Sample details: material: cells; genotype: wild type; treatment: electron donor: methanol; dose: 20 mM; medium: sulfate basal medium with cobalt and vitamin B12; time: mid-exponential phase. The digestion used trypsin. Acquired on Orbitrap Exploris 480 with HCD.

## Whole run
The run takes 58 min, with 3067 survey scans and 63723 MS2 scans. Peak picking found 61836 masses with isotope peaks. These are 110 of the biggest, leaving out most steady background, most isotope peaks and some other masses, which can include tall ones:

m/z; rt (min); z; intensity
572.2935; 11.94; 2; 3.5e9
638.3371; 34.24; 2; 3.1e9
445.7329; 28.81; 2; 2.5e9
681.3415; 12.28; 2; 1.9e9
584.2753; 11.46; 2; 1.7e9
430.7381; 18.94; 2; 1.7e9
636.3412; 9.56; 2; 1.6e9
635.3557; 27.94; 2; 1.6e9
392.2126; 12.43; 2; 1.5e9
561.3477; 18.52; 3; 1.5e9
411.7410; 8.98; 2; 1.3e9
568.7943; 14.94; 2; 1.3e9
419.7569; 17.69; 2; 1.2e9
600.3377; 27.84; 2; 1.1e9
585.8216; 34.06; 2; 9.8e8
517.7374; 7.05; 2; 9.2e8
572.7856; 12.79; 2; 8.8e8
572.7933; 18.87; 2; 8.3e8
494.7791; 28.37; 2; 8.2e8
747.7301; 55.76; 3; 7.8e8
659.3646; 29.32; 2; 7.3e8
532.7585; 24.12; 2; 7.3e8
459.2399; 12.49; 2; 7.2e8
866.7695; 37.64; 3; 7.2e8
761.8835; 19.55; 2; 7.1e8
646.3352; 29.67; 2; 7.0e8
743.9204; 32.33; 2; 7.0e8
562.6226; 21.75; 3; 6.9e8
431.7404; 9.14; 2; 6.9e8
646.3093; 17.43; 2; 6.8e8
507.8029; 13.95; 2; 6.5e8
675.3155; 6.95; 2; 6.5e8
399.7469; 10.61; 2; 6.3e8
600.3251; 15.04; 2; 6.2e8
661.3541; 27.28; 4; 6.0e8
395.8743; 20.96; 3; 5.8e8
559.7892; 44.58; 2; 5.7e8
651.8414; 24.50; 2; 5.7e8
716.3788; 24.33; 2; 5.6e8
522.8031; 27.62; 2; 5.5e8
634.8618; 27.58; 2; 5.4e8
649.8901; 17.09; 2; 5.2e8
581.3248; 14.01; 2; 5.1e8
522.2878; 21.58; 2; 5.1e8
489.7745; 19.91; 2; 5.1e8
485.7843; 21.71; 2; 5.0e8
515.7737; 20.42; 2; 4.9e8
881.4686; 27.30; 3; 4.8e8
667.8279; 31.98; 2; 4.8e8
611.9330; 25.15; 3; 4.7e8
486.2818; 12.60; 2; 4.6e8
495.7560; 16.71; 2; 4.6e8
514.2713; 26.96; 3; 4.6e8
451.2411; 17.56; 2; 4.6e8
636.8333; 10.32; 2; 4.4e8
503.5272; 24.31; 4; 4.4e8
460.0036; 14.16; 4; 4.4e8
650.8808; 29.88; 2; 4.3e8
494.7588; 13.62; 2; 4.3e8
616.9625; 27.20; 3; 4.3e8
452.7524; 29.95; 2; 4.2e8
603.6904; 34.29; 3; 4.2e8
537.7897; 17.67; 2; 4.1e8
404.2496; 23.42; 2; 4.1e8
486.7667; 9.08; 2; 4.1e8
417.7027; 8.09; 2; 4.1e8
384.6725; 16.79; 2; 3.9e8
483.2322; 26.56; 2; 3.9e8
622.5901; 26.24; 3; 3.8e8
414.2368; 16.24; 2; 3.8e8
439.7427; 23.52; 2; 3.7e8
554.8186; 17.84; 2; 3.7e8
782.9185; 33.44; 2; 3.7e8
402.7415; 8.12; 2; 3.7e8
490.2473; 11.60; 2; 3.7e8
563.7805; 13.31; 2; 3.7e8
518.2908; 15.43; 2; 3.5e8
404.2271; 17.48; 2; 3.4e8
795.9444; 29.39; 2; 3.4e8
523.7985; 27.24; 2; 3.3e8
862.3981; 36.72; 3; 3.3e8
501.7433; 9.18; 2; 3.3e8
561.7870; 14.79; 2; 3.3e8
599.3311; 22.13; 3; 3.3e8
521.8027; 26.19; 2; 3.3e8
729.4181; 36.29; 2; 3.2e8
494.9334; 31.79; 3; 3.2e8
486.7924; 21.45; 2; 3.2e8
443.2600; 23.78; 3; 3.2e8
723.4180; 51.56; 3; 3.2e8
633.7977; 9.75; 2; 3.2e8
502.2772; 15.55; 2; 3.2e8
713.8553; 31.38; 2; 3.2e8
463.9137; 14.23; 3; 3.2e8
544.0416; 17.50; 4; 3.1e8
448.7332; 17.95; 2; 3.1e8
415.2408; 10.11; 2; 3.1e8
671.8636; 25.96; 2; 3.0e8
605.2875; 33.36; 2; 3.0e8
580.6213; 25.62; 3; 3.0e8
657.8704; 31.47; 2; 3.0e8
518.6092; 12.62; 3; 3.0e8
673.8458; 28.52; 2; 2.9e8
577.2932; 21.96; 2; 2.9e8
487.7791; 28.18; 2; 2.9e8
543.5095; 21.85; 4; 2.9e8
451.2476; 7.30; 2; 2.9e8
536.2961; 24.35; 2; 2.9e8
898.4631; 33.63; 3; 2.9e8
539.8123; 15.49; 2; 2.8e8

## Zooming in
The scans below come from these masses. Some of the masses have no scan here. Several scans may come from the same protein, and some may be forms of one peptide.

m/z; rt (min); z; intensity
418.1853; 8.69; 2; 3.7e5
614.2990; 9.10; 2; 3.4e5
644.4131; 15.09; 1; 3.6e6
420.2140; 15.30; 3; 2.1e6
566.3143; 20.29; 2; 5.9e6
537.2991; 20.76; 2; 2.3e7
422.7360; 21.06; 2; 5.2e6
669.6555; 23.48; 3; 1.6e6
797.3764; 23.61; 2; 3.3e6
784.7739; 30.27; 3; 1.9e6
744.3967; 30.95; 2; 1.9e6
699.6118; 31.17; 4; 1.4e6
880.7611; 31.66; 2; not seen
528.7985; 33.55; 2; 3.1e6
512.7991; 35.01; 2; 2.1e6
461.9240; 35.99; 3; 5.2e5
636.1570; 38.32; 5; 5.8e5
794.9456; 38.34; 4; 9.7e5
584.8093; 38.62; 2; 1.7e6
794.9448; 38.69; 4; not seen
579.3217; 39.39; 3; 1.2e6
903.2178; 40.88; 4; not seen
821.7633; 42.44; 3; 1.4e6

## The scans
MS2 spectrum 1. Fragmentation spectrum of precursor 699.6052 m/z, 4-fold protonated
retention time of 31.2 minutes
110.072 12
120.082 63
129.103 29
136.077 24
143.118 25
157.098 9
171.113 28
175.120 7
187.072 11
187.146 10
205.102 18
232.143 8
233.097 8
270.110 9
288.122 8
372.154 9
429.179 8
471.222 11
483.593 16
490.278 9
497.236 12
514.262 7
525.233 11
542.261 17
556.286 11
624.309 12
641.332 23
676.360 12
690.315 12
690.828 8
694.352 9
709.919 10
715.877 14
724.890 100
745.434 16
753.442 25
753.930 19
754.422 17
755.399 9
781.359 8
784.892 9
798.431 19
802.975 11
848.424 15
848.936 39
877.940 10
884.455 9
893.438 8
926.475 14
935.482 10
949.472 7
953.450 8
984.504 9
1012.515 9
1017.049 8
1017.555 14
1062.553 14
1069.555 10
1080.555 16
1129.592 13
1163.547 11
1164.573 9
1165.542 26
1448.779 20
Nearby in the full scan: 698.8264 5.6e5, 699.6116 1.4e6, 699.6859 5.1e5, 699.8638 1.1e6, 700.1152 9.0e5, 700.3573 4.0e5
Call: ASHTAQNAFISVFYEPIYSHKEQK
Chance of being right: 60%
Fragment annotation: 1129.592 (y9), 784.892 (y12^2), 877.940 (y14^2), 1164.573 (y19^2), 781.359 (b8), 129.103 (y1-H2O), 110.072 (immonium H), 120.082 (immonium F), 136.077 (immonium Y)

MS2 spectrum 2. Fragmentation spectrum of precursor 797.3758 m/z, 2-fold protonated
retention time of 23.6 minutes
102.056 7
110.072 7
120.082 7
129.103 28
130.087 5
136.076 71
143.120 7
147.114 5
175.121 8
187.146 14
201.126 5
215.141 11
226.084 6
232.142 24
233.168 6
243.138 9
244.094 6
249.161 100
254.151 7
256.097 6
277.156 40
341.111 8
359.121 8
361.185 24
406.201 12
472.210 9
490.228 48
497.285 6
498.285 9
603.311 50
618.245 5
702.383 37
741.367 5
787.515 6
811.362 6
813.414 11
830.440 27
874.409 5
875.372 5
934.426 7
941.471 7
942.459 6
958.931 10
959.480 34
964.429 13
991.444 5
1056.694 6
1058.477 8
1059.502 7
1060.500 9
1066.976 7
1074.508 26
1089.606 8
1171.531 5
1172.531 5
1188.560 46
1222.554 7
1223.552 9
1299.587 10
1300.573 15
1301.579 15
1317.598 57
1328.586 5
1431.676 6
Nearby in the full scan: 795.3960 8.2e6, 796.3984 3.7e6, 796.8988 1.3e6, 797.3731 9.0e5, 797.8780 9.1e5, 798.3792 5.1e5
Call: YLENDEQVIEEGR
Chance of being right: 99%
Fragment annotation: 175.121 (y1), 232.142 (y2), 361.185 (y3), 490.228 (y4), 603.311 (y5), 702.383 (y6), 830.440 (y7), 959.480 (y8), 1074.508 (y9), 1188.560 (y10), 1317.598 (y11), 277.156 (b2), 406.201 (b3), 991.444 (b8), 813.414 (y7-NH3), 941.471 (y8-H2O), 942.459 (y8-NH3), 1171.531 (y10-NH3), 1299.587 (y11-H2O), 1300.573 (y11-NH3), 618.245 (b5-NH3), 249.161 (a2), 215.141 (int(LE-CO)), 226.084 (int(EN-H2O)), 243.138 (int(LE)), 244.094 (int(EN)), 341.111 (int(END-H2O)), 359.121 (int(END)), 472.210 (int(LEND)), 102.056 (immonium E), 136.076 (immonium Y), 1172.531 (y10-NH3 13C), 1301.579 (y11-NH3 13C)

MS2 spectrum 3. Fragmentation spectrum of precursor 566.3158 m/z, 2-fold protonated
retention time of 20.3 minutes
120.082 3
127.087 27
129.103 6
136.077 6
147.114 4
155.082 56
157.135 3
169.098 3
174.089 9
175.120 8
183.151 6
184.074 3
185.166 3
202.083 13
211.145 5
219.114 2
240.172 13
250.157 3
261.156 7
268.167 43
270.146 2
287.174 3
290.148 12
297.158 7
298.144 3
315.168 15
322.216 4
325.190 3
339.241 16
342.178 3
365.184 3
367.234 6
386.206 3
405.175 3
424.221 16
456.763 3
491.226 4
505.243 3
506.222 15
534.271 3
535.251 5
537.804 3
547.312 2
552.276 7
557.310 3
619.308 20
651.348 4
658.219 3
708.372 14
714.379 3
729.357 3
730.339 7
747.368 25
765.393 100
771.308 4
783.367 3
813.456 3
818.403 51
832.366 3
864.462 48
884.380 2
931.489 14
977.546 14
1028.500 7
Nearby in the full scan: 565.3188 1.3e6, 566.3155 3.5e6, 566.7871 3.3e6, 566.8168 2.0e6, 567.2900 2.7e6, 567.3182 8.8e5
Call: GPLVGGVQYGGK
Chance of being right: 99%
Fragment annotation: 147.114 (y1), 261.156 (y3), 424.221 (y4), 552.276 (y5), 651.348 (y6), 708.372 (y7), 765.393 (y8), 864.462 (y9), 977.546 (y10), 537.804 (y11^2), 155.082 (b2), 268.167 (b3), 367.234 (b4), 129.103 (y1-H2O), 535.251 (y5-NH3), 250.157 (b3-H2O), 127.087 (a2), 240.172 (a3), 339.241 (a4), 557.310 (p-H2O^2), 183.151 (int(PL-CO)), 211.145 (int(PL)), 342.178 (int(GGVQ)), 136.077 (immonium Y)
Probable co-eluting peptide: NSLAQITDDR, charge 2, m/z 566.79; its peaks: 175.120 (y1), 202.083 (b2), 290.148 (y2), 315.168 (b3), 386.206 (b4), 405.175 (y3), 506.222 (y4), 619.308 (y5), 747.368 (y6), 818.403 (y7), 931.489 (y8)

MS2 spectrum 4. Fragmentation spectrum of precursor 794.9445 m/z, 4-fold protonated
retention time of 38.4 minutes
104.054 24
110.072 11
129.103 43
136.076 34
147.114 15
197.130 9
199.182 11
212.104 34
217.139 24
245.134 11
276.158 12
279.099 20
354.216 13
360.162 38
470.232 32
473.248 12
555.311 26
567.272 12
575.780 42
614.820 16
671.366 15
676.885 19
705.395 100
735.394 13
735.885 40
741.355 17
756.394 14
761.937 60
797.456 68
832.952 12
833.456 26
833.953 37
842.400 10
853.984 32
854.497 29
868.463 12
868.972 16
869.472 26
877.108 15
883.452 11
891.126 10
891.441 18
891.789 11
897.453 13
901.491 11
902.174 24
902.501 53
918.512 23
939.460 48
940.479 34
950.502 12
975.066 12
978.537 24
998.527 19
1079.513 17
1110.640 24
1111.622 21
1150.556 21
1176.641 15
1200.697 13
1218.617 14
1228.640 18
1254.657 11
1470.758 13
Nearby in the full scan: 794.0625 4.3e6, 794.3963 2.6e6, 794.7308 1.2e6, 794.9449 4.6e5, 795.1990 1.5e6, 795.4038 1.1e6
Call: MLDLPQKTTAELELALGGGKPPRELLEEK
Chance of being right: 90%
Fragment annotation: 147.114 (y1), 276.158 (y2), 676.885 (y12^2), 705.395 (y13^2), 761.937 (y14^2), 797.456 (y15^2), 918.512 (y17^2), 975.066 (y18^2), 902.174 (y25^3), 245.134 (b2), 360.162 (b3), 473.248 (b4), 1228.640 (b11), 614.820 (b11^2), 671.366 (b12^2), 1470.758 (b13), 735.885 (b13^2), 129.103 (y1-H2O), 217.139 (a2), 354.216 (int(PQK)), 104.054 (immonium M), 902.501 (y25^3 13C)

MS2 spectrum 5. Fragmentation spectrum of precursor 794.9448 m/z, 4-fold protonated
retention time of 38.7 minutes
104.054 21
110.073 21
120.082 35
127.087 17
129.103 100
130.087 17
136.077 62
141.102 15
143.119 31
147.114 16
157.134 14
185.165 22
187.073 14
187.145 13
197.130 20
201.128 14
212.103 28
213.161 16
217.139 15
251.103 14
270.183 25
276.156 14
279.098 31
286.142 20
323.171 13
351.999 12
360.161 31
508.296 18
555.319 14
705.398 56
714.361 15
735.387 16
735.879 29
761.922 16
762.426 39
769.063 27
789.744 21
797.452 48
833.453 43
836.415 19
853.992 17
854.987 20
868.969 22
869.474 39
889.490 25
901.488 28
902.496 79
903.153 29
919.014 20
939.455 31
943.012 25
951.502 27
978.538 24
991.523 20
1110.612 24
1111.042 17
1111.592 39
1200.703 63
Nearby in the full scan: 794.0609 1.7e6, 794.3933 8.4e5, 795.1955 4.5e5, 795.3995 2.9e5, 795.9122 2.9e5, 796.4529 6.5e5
The same precursor as scan 4 and at about the same time. Shared peaks include that scan's b3, b13^2, y1, y2, y13^2, y14^2 and y15^2.
Call: MLDLPQKTTAELELALGGGKPPRELLEEK
Chance of being right: 90%
Fragment annotation: 147.114 (y1), 276.156 (y2), 1110.612 (y9), 705.398 (y13^2), 761.922 (y14^2), 508.296 (y14^3), 797.452 (y15^2), 853.992 (y16^2), 360.161 (b3), 735.879 (b13^2), 129.103 (y1-H2O), 130.087 (y1-NH3), 217.139 (a2), 104.054 (immonium M)

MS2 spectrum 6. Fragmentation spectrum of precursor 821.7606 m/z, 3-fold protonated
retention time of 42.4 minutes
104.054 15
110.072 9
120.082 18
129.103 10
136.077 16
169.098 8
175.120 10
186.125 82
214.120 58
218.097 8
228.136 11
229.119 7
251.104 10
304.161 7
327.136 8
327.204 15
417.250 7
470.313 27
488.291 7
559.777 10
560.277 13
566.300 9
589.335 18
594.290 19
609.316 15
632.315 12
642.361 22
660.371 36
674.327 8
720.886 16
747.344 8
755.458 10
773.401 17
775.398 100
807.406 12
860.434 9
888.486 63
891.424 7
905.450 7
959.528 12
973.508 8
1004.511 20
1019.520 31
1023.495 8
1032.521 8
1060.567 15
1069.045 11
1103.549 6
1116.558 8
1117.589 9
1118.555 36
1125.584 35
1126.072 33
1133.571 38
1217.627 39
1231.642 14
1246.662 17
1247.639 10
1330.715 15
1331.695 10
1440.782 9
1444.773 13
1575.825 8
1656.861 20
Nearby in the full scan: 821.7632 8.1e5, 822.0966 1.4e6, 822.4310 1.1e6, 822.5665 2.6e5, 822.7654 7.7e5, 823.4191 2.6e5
Call: NVIVDEHPDVVINMIDATALER
Chance of being right: 99%
Fragment annotation: 175.120 (y1), 304.161 (y2), 417.250 (y3), 488.291 (y4), 589.335 (y5), 660.371 (y6), 775.398 (y7), 888.486 (y8), 1019.520 (y9), 1133.571 (y10), 1246.662 (y11), 1444.773 (y13), 1656.861 (y15), 1069.045 (y19^2), 1125.584 (y20^2), 214.120 (b2), 327.204 (b3), 807.406 (b7), 1118.555 (b10), 559.777 (b10^2), 1217.627 (b11), 609.316 (b11^2), 1330.715 (b12), 642.361 (y6-H2O), 1116.558 (y10-NH3), 186.125 (a2), 228.136 (int(IN)), 229.119 (int(ID)), 104.054 (immonium M), 110.072 (immonium H), 560.277 (b10^2 13C)

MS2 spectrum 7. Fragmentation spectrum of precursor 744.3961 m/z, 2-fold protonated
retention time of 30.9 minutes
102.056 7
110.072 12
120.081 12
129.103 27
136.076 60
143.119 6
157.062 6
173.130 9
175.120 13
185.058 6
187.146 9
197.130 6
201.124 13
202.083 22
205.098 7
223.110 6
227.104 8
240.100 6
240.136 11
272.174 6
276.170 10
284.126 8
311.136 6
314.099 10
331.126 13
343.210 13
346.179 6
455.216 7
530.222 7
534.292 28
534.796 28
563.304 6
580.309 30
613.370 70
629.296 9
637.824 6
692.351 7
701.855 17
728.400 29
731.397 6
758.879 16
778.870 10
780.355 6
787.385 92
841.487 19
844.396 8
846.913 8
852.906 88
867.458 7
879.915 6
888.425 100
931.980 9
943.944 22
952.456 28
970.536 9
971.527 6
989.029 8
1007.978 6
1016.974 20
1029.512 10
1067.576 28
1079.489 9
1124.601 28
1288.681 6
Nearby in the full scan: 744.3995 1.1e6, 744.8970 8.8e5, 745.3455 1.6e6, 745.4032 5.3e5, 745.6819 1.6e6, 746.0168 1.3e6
Call: LSYGPELDPVIER
Chance of being right: 99%
Fragment annotation: 175.120 (y1), 613.370 (y5), 728.400 (y6), 841.487 (y7), 970.536 (y8), 1067.576 (y9), 534.292 (y9^2), 1124.601 (y10), 201.124 (b2), 346.179 (b3-H2O), 629.296 (b6-H2O), 173.130 (a2), 284.126 (int(GPE)), 455.216 (int(PELD)), 102.056 (immonium E), 136.076 (immonium Y), 534.796 (y9^2 13C)

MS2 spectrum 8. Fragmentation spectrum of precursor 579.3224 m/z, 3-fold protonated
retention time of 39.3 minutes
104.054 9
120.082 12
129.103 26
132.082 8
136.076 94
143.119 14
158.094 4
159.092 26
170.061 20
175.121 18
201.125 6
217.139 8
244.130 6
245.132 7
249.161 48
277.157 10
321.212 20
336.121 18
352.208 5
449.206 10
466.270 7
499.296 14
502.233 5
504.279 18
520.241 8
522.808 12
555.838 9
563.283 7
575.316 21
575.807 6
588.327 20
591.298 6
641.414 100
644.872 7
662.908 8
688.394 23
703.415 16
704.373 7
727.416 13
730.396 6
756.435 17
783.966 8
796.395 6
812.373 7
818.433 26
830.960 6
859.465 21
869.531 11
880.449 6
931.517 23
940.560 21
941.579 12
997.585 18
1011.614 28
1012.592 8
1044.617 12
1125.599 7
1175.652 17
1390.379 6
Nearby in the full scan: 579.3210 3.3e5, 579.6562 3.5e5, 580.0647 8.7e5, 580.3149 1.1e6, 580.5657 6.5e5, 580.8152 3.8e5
Call: YLGDYLAALDPGLAKR
Chance of being right: 99%
Fragment annotation: 175.121 (y1), 641.414 (y6), 321.212 (y6^2), 756.435 (y7), 869.531 (y8), 940.560 (y9), 1011.614 (y10), 730.396 (y14^2), 277.157 (b2), 449.206 (b4), 796.395 (b7), 158.094 (y1-NH3), 249.161 (a2), 336.121 (int(GDY)), 136.076 (immonium Y)
Probable co-eluting peptide: WADKVGGDISIMLLDKASLER, charge 4, m/z 580.07; its peaks: 504.279 (y4), 575.316 (y5), 703.415 (y6), 1044.617 (y9), 1175.652 (y10)

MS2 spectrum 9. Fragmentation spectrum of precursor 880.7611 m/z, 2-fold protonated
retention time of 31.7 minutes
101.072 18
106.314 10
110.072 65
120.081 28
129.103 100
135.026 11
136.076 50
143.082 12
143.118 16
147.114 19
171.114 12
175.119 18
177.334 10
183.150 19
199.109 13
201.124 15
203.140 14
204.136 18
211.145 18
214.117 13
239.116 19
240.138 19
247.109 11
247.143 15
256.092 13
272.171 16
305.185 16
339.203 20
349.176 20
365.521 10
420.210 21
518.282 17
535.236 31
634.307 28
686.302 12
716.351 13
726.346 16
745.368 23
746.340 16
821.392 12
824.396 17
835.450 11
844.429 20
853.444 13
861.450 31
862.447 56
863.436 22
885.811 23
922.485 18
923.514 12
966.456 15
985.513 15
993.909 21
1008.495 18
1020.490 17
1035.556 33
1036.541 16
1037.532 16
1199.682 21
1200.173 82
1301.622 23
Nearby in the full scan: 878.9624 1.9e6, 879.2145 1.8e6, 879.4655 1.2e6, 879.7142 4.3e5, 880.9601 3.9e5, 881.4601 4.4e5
Call: none found

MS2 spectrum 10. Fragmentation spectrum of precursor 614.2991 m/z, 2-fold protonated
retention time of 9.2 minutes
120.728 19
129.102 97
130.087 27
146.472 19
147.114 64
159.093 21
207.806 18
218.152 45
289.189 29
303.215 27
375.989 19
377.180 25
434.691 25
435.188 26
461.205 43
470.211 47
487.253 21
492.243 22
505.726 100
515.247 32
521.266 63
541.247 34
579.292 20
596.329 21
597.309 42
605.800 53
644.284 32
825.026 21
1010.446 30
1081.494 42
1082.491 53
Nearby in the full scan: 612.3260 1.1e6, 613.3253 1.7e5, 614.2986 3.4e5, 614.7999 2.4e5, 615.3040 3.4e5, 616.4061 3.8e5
Call: ADWDRHSAAAK
Chance of being right: 98%
Fragment annotation: 147.114 (y1), 218.152 (y2), 289.189 (y3), 521.266 (y9^2), 644.284 (b5), 434.691 (b7^2), 470.211 (b8^2), 1010.446 (b9), 505.726 (b9^2), 1081.494 (b10), 541.247 (b10^2), 129.102 (y1-H2O), 130.087 (y1-NH3), 461.205 (b8-H2O^2), 159.093 (immonium W), 1082.491 (b10 13C)

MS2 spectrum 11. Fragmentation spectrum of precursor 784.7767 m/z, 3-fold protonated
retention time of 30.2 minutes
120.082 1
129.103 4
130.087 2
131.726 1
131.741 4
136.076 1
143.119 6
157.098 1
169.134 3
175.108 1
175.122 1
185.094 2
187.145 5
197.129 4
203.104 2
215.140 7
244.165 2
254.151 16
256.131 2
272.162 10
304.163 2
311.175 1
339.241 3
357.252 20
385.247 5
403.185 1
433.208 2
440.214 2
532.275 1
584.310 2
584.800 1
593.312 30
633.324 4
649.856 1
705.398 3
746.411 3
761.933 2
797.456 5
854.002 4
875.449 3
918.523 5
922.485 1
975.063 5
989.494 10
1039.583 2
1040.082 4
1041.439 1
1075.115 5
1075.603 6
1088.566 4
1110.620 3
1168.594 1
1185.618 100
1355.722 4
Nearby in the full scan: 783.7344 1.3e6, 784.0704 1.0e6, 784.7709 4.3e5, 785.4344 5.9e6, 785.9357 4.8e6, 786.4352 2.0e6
Call: TTAELELALGGGKPPRELLEEK picked at isotope +1
Chance of being right: 90%
Fragment annotation: 1110.620 (y9), 705.398 (y13^2), 761.933 (y14^2), 797.456 (y15^2), 854.002 (y16^2), 918.523 (y17^2), 975.063 (y18^2), 1039.583 (y19^2), 1075.115 (y20^2), 203.104 (b2), 403.185 (b4), 129.103 (y1-H2O), 130.087 (y1-NH3), 185.094 (b2-H2O), 256.131 (b3-H2O), 175.108 (a2), 1040.082 (y19^2 13C)

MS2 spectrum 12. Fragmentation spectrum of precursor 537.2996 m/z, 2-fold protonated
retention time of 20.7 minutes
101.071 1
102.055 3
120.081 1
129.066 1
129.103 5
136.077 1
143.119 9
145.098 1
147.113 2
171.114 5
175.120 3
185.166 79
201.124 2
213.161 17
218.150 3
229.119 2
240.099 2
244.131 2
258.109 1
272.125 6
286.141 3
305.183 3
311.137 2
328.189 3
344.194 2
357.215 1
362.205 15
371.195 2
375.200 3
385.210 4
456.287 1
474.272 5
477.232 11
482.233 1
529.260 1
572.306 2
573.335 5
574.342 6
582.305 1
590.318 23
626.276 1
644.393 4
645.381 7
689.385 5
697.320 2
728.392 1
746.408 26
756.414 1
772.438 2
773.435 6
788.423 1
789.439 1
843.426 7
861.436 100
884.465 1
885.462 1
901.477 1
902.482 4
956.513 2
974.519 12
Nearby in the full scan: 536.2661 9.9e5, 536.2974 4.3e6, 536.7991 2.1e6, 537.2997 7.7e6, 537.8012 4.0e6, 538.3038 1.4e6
Call: VIDGVLDGSAK
Chance of being right: 99%
Fragment annotation: 147.113 (y1), 218.150 (y2), 305.183 (y3), 362.205 (y4), 477.232 (y5), 590.318 (y6), 689.385 (y7), 746.408 (y8), 861.436 (y9), 974.519 (y10), 213.161 (b2), 328.189 (b3), 385.210 (b4), 129.103 (y1-H2O), 201.124 (y2-NH3), 344.194 (y4-H2O), 572.306 (y6-H2O), 728.392 (y8-H2O), 843.426 (y9-H2O), 956.513 (y10-H2O), 185.166 (a2), 357.215 (a4), 229.119 (int(ID)), 272.125 (int(DGV)), 286.141 (int(IDG))
Probable co-eluting peptide: GLEQAVVAER, charge 2, m/z 536.30; its peaks: 171.114 (b2), 175.120 (y1), 375.200 (y3), 474.272 (y4), 573.335 (y5), 772.438 (y7), 901.477 (y8)

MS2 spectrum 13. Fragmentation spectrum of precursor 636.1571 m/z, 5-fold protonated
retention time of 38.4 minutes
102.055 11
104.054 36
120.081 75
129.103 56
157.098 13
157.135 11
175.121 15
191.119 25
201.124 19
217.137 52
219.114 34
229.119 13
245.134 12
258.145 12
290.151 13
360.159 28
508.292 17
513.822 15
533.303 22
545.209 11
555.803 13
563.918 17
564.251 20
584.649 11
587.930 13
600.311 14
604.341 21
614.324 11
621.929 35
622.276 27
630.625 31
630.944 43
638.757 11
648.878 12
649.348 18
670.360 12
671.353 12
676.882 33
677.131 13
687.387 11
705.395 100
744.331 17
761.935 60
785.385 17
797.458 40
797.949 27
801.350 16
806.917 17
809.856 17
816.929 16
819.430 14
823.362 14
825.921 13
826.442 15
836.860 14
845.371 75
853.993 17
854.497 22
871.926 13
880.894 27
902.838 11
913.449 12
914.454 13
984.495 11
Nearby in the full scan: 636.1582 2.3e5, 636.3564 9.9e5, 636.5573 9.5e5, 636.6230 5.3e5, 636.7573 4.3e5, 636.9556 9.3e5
Same neutral mass as scan 4, in a different charge state and at about the same time. The peaks in common include scan 4's b2, b3, b12^2, y12^2, y13^2, y14^2 and y15^2.
Call: MLDLPQKTTAELELALGGGKPPRELLEEK
Chance of being right: 90%
Fragment annotation: 555.803 (y9^2), 676.882 (y12^2), 705.395 (y13^2), 761.935 (y14^2), 508.292 (y14^3), 797.458 (y15^2), 853.993 (y16^2), 245.134 (b2), 360.159 (b3), 826.442 (b7), 671.353 (b12^2), 129.103 (y1-H2O), 258.145 (y2-H2O), 819.430 (b15-NH3^2), 217.137 (a2), 102.055 (immonium E), 104.054 (immonium M), 854.497 (y16^2 13C)

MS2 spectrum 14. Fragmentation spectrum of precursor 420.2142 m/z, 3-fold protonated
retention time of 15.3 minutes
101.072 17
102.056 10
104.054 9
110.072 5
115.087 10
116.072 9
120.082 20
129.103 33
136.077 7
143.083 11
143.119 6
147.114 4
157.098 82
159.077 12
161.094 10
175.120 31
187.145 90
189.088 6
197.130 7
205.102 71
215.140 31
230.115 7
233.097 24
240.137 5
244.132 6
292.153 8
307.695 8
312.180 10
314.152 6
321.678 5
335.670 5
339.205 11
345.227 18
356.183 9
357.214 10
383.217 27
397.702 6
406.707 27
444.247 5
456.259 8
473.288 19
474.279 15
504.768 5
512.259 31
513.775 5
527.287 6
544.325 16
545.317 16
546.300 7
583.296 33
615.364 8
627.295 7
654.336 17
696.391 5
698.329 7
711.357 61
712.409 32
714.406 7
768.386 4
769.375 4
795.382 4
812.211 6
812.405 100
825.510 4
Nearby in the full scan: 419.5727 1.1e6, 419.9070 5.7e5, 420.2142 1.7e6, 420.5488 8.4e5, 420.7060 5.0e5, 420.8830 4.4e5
Call: TMTITGAAEAHR
Chance of being right: 99%
Fragment annotation: 175.120 (y1), 312.180 (y2), 383.217 (y3), 512.259 (y4), 583.296 (y5), 292.153 (y5^2), 654.336 (y6), 711.357 (y7), 356.183 (y7^2), 812.405 (y8), 406.707 (y8^2), 513.775 (y10^2), 233.097 (b2), 795.382 (y8-NH3), 397.702 (y8-H2O^2), 504.768 (y10-H2O^2), 205.102 (a2), 115.087 (int(AA-CO)), 143.083 (int(AA)), 159.077 (int(TG)), 187.145 (int(TI-CO)), 197.130 (int(TI-H2O)), 215.140 (int(TI)), 230.115 (int(TGA)), 102.056 (immonium E), 104.054 (immonium M), 110.072 (immonium H)
Probable co-eluting peptide: TSDKLPAAQGLR, charge 3, m/z 419.57; its peaks: 189.088 (b2), 345.227 (y3), 473.288 (y4), 544.325 (y5), 615.364 (y6)

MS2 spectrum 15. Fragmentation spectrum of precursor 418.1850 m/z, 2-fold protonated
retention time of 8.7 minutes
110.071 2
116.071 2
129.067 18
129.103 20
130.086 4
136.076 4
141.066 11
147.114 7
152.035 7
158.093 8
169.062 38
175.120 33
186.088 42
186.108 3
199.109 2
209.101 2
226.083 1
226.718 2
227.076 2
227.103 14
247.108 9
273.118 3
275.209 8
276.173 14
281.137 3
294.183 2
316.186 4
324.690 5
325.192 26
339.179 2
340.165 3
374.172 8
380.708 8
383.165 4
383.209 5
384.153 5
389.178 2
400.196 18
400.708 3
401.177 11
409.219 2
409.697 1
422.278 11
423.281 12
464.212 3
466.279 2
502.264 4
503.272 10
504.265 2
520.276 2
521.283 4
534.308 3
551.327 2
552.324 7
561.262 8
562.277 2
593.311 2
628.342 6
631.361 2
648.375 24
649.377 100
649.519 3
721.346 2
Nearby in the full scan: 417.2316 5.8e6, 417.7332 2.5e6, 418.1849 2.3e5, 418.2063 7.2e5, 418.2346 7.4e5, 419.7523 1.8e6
Call: unassigned

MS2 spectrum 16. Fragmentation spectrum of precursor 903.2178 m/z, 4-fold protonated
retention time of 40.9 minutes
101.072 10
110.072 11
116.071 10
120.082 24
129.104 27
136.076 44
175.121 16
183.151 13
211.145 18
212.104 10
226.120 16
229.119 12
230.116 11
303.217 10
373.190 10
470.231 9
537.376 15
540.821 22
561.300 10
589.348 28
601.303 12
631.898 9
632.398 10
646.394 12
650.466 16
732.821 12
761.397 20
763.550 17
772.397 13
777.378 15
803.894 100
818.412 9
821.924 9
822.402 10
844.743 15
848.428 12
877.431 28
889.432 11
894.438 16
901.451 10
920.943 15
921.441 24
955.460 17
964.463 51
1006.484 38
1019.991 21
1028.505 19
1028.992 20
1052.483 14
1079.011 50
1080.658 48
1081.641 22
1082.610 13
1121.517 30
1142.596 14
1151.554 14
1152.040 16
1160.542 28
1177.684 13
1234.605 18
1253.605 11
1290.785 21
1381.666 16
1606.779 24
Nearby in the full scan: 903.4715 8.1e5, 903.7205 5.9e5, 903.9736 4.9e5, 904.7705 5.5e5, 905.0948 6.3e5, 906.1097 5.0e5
Call: IPVKVLIDSDPLYTQSSFPQFLDGTATDEEKR
Chance of being right: 99%
Fragment annotation: 175.121 (y1), 303.217 (y2), 561.300 (y4), 777.378 (y6), 848.428 (y7), 1006.484 (y9), 1121.517 (y10), 1234.605 (y11), 1381.666 (y12), 1606.779 (y14), 803.894 (y14^2), 877.431 (y15^2), 920.943 (y16^2), 964.463 (y17^2), 1028.505 (y18^2), 1079.011 (y19^2), 1160.542 (y20^2), 211.145 (b2), 537.376 (b5), 650.466 (b6), 763.550 (b7), 540.821 (b10^2), 1177.684 (b11), 589.348 (b11^2), 1290.785 (b12), 955.460 (y17-H2O^2), 1019.991 (y18-NH3^2), 1151.554 (y20-H2O^2), 1152.040 (y20-NH3^2), 183.151 (a2), 212.104 (int(TQ-H2O)), 226.120 (int(PQ)), 229.119 (int(ID)), 230.116 (int(TQ)), 373.190 (int(FPQ)), 601.303 (int(PQFLD)), 101.072 (immonium Q), 120.082 (immonium F), 136.076 (immonium Y), 921.441 (y16^2 13C)

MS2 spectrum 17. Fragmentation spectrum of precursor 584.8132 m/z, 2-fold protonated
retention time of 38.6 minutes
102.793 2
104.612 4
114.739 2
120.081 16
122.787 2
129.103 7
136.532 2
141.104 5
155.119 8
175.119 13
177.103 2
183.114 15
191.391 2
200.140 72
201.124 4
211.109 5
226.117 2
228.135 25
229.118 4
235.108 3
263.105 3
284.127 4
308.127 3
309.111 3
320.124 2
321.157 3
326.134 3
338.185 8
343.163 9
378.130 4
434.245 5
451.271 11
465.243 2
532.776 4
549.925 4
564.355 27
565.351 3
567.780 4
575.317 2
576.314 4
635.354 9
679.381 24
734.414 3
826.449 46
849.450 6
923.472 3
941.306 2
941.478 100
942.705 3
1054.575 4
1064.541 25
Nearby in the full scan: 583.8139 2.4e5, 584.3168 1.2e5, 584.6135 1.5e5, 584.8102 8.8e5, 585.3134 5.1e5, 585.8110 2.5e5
Call: NLDFDILYR
Chance of being right: 90%
Fragment annotation: 175.119 (y1), 338.185 (y2), 451.271 (y3), 564.355 (y4), 679.381 (y5), 826.449 (y6), 941.478 (y7), 1054.575 (y8), 228.135 (b2), 343.163 (b3), 321.157 (y2-NH3), 434.245 (y3-NH3), 923.472 (y7-H2O), 211.109 (b2-NH3), 326.134 (b3-NH3), 200.140 (a2), 201.124 (int(LD-CO)), 229.118 (int(LD)), 235.108 (int(DF-CO)), 263.105 (int(DF)), 378.130 (int(DFD)), 120.081 (immonium F)

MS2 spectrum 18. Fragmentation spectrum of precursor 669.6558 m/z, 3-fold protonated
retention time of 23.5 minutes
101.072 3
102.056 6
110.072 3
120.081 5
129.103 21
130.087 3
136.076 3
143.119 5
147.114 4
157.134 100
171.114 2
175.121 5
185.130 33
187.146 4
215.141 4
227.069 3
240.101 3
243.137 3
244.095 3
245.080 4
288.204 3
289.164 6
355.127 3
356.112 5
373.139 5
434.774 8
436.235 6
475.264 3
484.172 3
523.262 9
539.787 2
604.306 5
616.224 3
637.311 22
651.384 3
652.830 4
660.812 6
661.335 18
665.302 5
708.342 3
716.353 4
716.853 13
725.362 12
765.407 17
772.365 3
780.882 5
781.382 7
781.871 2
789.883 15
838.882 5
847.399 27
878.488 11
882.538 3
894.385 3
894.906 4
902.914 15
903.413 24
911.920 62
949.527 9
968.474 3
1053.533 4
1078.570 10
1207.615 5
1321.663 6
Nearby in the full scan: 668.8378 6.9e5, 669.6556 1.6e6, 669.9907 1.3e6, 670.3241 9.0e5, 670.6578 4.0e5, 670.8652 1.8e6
Call: AIEDEQNEEALKNSFGGR
Chance of being right: 99%
Fragment annotation: 175.121 (y1), 289.164 (y3), 436.235 (y4), 523.262 (y5), 637.311 (y6), 765.407 (y7), 878.488 (y8), 949.527 (y9), 475.264 (y9^2), 1078.570 (y10), 539.787 (y10^2), 1207.615 (y11), 604.306 (y11^2), 1321.663 (y12), 661.335 (y12^2), 725.362 (y13^2), 789.883 (y14^2), 847.399 (y15^2), 911.920 (y16^2), 968.474 (y17^2), 185.130 (b2), 716.353 (y13-H2O^2), 716.853 (y13-NH3^2), 780.882 (y14-H2O^2), 838.882 (y15-NH3^2), 902.914 (y16-H2O^2), 903.413 (y16-NH3^2), 157.134 (a2), 215.141 (int(IE-CO)), 227.069 (int(ED-H2O)), 243.137 (int(IE)), 244.095 (int(NE)), 245.080 (int(ED)), 355.127 (int(DEQ-H2O)), 373.139 (int(DEQ)), 101.072 (immonium Q), 102.056 (immonium E), 120.081 (immonium F), 781.382 (y14-H2O^2 13C)

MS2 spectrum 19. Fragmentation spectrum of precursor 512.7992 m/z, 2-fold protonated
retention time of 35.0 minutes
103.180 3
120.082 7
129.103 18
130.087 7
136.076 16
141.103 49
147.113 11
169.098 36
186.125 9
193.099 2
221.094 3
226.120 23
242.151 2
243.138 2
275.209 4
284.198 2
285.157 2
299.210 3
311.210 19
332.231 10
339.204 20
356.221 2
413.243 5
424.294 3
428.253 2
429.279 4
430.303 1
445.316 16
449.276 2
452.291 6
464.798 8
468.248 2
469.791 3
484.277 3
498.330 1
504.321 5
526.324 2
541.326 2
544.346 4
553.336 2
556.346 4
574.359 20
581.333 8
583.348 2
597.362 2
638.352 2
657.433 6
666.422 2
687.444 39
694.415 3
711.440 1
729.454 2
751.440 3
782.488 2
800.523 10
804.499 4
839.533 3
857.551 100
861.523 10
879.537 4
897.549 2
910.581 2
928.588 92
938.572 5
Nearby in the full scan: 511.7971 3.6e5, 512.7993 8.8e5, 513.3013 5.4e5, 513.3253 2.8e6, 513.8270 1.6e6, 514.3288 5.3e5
Call: YGFINGLLK
Chance of being right: 90%
Fragment annotation: 147.113 (y1), 430.303 (y4), 544.346 (y5), 657.433 (y6), 804.499 (y7), 861.523 (y8), 221.094 (b2), 129.103 (y1-H2O), 130.087 (y1-NH3), 193.099 (a2), 120.082 (immonium F), 136.076 (immonium Y)

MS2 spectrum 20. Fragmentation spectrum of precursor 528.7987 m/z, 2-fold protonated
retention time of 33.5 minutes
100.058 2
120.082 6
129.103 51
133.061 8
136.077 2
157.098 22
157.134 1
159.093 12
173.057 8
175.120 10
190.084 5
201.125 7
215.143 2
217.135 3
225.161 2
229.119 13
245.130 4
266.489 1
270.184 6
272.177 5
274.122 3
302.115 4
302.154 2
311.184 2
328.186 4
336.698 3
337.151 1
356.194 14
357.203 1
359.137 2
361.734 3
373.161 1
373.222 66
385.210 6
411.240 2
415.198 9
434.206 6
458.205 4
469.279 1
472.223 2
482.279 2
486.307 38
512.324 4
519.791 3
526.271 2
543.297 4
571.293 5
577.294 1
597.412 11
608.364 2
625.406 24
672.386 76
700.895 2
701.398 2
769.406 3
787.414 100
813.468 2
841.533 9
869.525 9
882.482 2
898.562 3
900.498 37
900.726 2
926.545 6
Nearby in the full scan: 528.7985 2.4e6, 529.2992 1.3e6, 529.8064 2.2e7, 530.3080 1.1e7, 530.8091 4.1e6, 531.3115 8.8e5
Call: GVIDWIPTR
Chance of being right: 99%
Fragment annotation: 175.120 (y1), 373.222 (y3), 486.307 (y4), 672.386 (y5), 336.698 (y5^2), 787.414 (y6), 900.498 (y7), 157.098 (b2), 270.184 (b3), 385.210 (b4), 571.293 (b5), 882.482 (b8), 356.194 (y3-NH3), 469.279 (y4-NH3), 328.186 (y5-NH3^2), 769.406 (y6-H2O), 129.103 (a2), 543.297 (a5), 519.791 (p-H2O^2), 201.125 (int(ID-CO)), 229.119 (int(ID)), 274.122 (int(DW-CO)), 302.115 (int(DW)), 415.198 (int(IDW)), 159.093 (immonium W)

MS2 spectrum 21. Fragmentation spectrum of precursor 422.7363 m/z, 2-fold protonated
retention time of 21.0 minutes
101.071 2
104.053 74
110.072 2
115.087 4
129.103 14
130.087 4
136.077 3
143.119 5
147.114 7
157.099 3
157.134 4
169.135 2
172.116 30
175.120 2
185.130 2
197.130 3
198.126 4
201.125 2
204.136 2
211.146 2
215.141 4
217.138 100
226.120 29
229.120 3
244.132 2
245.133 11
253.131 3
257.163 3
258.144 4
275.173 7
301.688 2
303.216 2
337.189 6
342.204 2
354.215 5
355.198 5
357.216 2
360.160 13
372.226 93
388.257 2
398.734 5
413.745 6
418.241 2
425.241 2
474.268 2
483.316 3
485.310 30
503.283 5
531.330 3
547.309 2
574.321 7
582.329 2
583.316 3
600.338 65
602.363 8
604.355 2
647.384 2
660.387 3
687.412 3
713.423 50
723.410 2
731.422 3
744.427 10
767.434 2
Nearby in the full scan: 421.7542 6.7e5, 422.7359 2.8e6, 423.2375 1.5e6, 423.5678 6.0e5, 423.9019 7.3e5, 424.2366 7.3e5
Relative to scan 4, the neutral mass is about 2332.29 Da lighter. The peaks in common include that scan's b2, b3 and y1.
Call: MLDLPQK
Chance of being right: 99%
Fragment annotation: 147.114 (y1), 275.173 (y2), 372.226 (y3), 485.310 (y4), 600.338 (y5), 713.423 (y6), 357.216 (y6^2), 245.133 (b2), 360.160 (b3), 129.103 (y1-H2O), 130.087 (y1-NH3), 257.163 (y2-H2O), 258.144 (y2-NH3), 354.215 (y3-H2O), 355.198 (y3-NH3), 582.329 (y5-H2O), 583.316 (y5-NH3), 217.138 (a2), 198.126 (int(PQ-CO)), 201.125 (int(LD-CO)), 211.146 (int(LP)), 226.120 (int(PQ)), 229.120 (int(LD)), 342.204 (int(LDL)), 101.071 (immonium Q), 104.053 (immonium M)

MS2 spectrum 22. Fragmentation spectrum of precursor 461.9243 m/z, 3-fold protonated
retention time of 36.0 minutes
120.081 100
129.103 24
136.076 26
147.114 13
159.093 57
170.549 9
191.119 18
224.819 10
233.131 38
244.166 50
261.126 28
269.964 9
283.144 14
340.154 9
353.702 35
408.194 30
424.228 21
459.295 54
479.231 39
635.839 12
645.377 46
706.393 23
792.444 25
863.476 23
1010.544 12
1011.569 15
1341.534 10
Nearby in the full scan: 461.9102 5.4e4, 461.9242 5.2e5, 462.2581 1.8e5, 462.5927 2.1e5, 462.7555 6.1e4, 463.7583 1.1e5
Call: LPYFAFWSKPK
Chance of being right: 99%
Fragment annotation: 147.114 (y1), 244.166 (y2), 459.295 (y4), 645.377 (y5), 792.444 (y6), 863.476 (y7), 1010.544 (y8), 635.839 (y10^2), 424.228 (y10^3), 129.103 (y1-H2O), 233.131 (int(PY-CO)), 261.126 (int(PY)), 408.194 (int(PYF)), 479.231 (int(PYFA)), 120.081 (immonium F), 136.076 (immonium Y), 159.093 (immonium W)

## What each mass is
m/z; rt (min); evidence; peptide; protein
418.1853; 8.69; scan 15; no label; -
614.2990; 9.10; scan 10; ADWDRHSAAAK; Glycosyltransferase family 1 protein (A0A4P6HMC7)
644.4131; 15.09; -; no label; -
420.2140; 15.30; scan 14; TMTITGAAEAHR; Na(+)/H(+) antiporter subunit D (A0A4P6I2J2)
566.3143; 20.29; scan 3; GPLVGGVQYGGK; Glycosyltransferase family 1 protein (A0A4P6HMC7)
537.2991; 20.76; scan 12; VIDGVLDGSAK; Na(+)/H(+) antiporter subunit D (A0A4P6I2J2)
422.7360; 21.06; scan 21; MLDLPQK; Glycosyltransferase family 1 protein (A0A4P6HMC7)
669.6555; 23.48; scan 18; AIEDEQNEEALKNSFGGR; feoB
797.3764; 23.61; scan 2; YLENDEQVIEEGR; feoB
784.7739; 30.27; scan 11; TTAELELALGGGKPPRELLEEK picked at isotope +1; Glycosyltransferase family 1 protein (A0A4P6HMC7)
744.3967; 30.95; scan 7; LSYGPELDPVIER; feoB
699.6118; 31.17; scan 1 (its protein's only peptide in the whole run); ASHTAQNAFISVFYEPIYSHKEQK (uncertain); Uncharacterized protein (A0A4P6HGV1), if the peptide is right (rests on one peptide)
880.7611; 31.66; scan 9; no label; -
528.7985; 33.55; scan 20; GVIDWIPTR; Glycosyltransferase family 1 protein (A0A4P6HMC7)
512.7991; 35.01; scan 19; YGFINGLLK; feoB
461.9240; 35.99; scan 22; LPYFAFWSKPK; Na(+)/H(+) antiporter subunit D (A0A4P6I2J2)
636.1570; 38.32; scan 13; MLDLPQKTTAELELALGGGKPPRELLEEK; Glycosyltransferase family 1 protein (A0A4P6HMC7)
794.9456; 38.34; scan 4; MLDLPQKTTAELELALGGGKPPRELLEEK; Glycosyltransferase family 1 protein (A0A4P6HMC7)
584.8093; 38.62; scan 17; NLDFDILYR; Na(+)/H(+) antiporter subunit D (A0A4P6I2J2)
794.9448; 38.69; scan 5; MLDLPQKTTAELELALGGGKPPRELLEEK; Glycosyltransferase family 1 protein (A0A4P6HMC7)
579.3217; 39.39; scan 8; YLGDYLAALDPGLAKR; Glycosyltransferase family 1 protein (A0A4P6HMC7)
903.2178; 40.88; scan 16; IPVKVLIDSDPLYTQSSFPQFLDGTATDEEKR; Glycosyltransferase family 1 protein (A0A4P6HMC7)
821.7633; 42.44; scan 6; NVIVDEHPDVVINMIDATALER; feoB

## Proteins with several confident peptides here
- Scans 2, 6, 7, 18 and 19: 5 peptides of Ferrous iron transport protein B (feoB, A0A4P6HNW3, Solidesulfovibrio carbinolicus). These scans cover residues 75-96, 175-187, 211-223, 260-268 and 587-604 of its 728 residues.
- Scans 3, 4, 5, 8, 10, 11, 13, 16, 20 and 21: 8 peptides of Glycosyltransferase family 1 protein (C3Y92_14530, A0A4P6HMC7, Solidesulfovibrio carbinolicus). These scans cover residues 66-81, 125-156, 184-192, 224-235, 242-270 and 362-372 of its 394 residues.
- Scans 12, 14, 17 and 22: 4 peptides of Na(+)/H(+) antiporter subunit D (C3Y92_12760, A0A4P6I2J2, Solidesulfovibrio carbinolicus). These scans cover residues 377-388, 410-420, 499-507 and 554-564 of its 603 residues.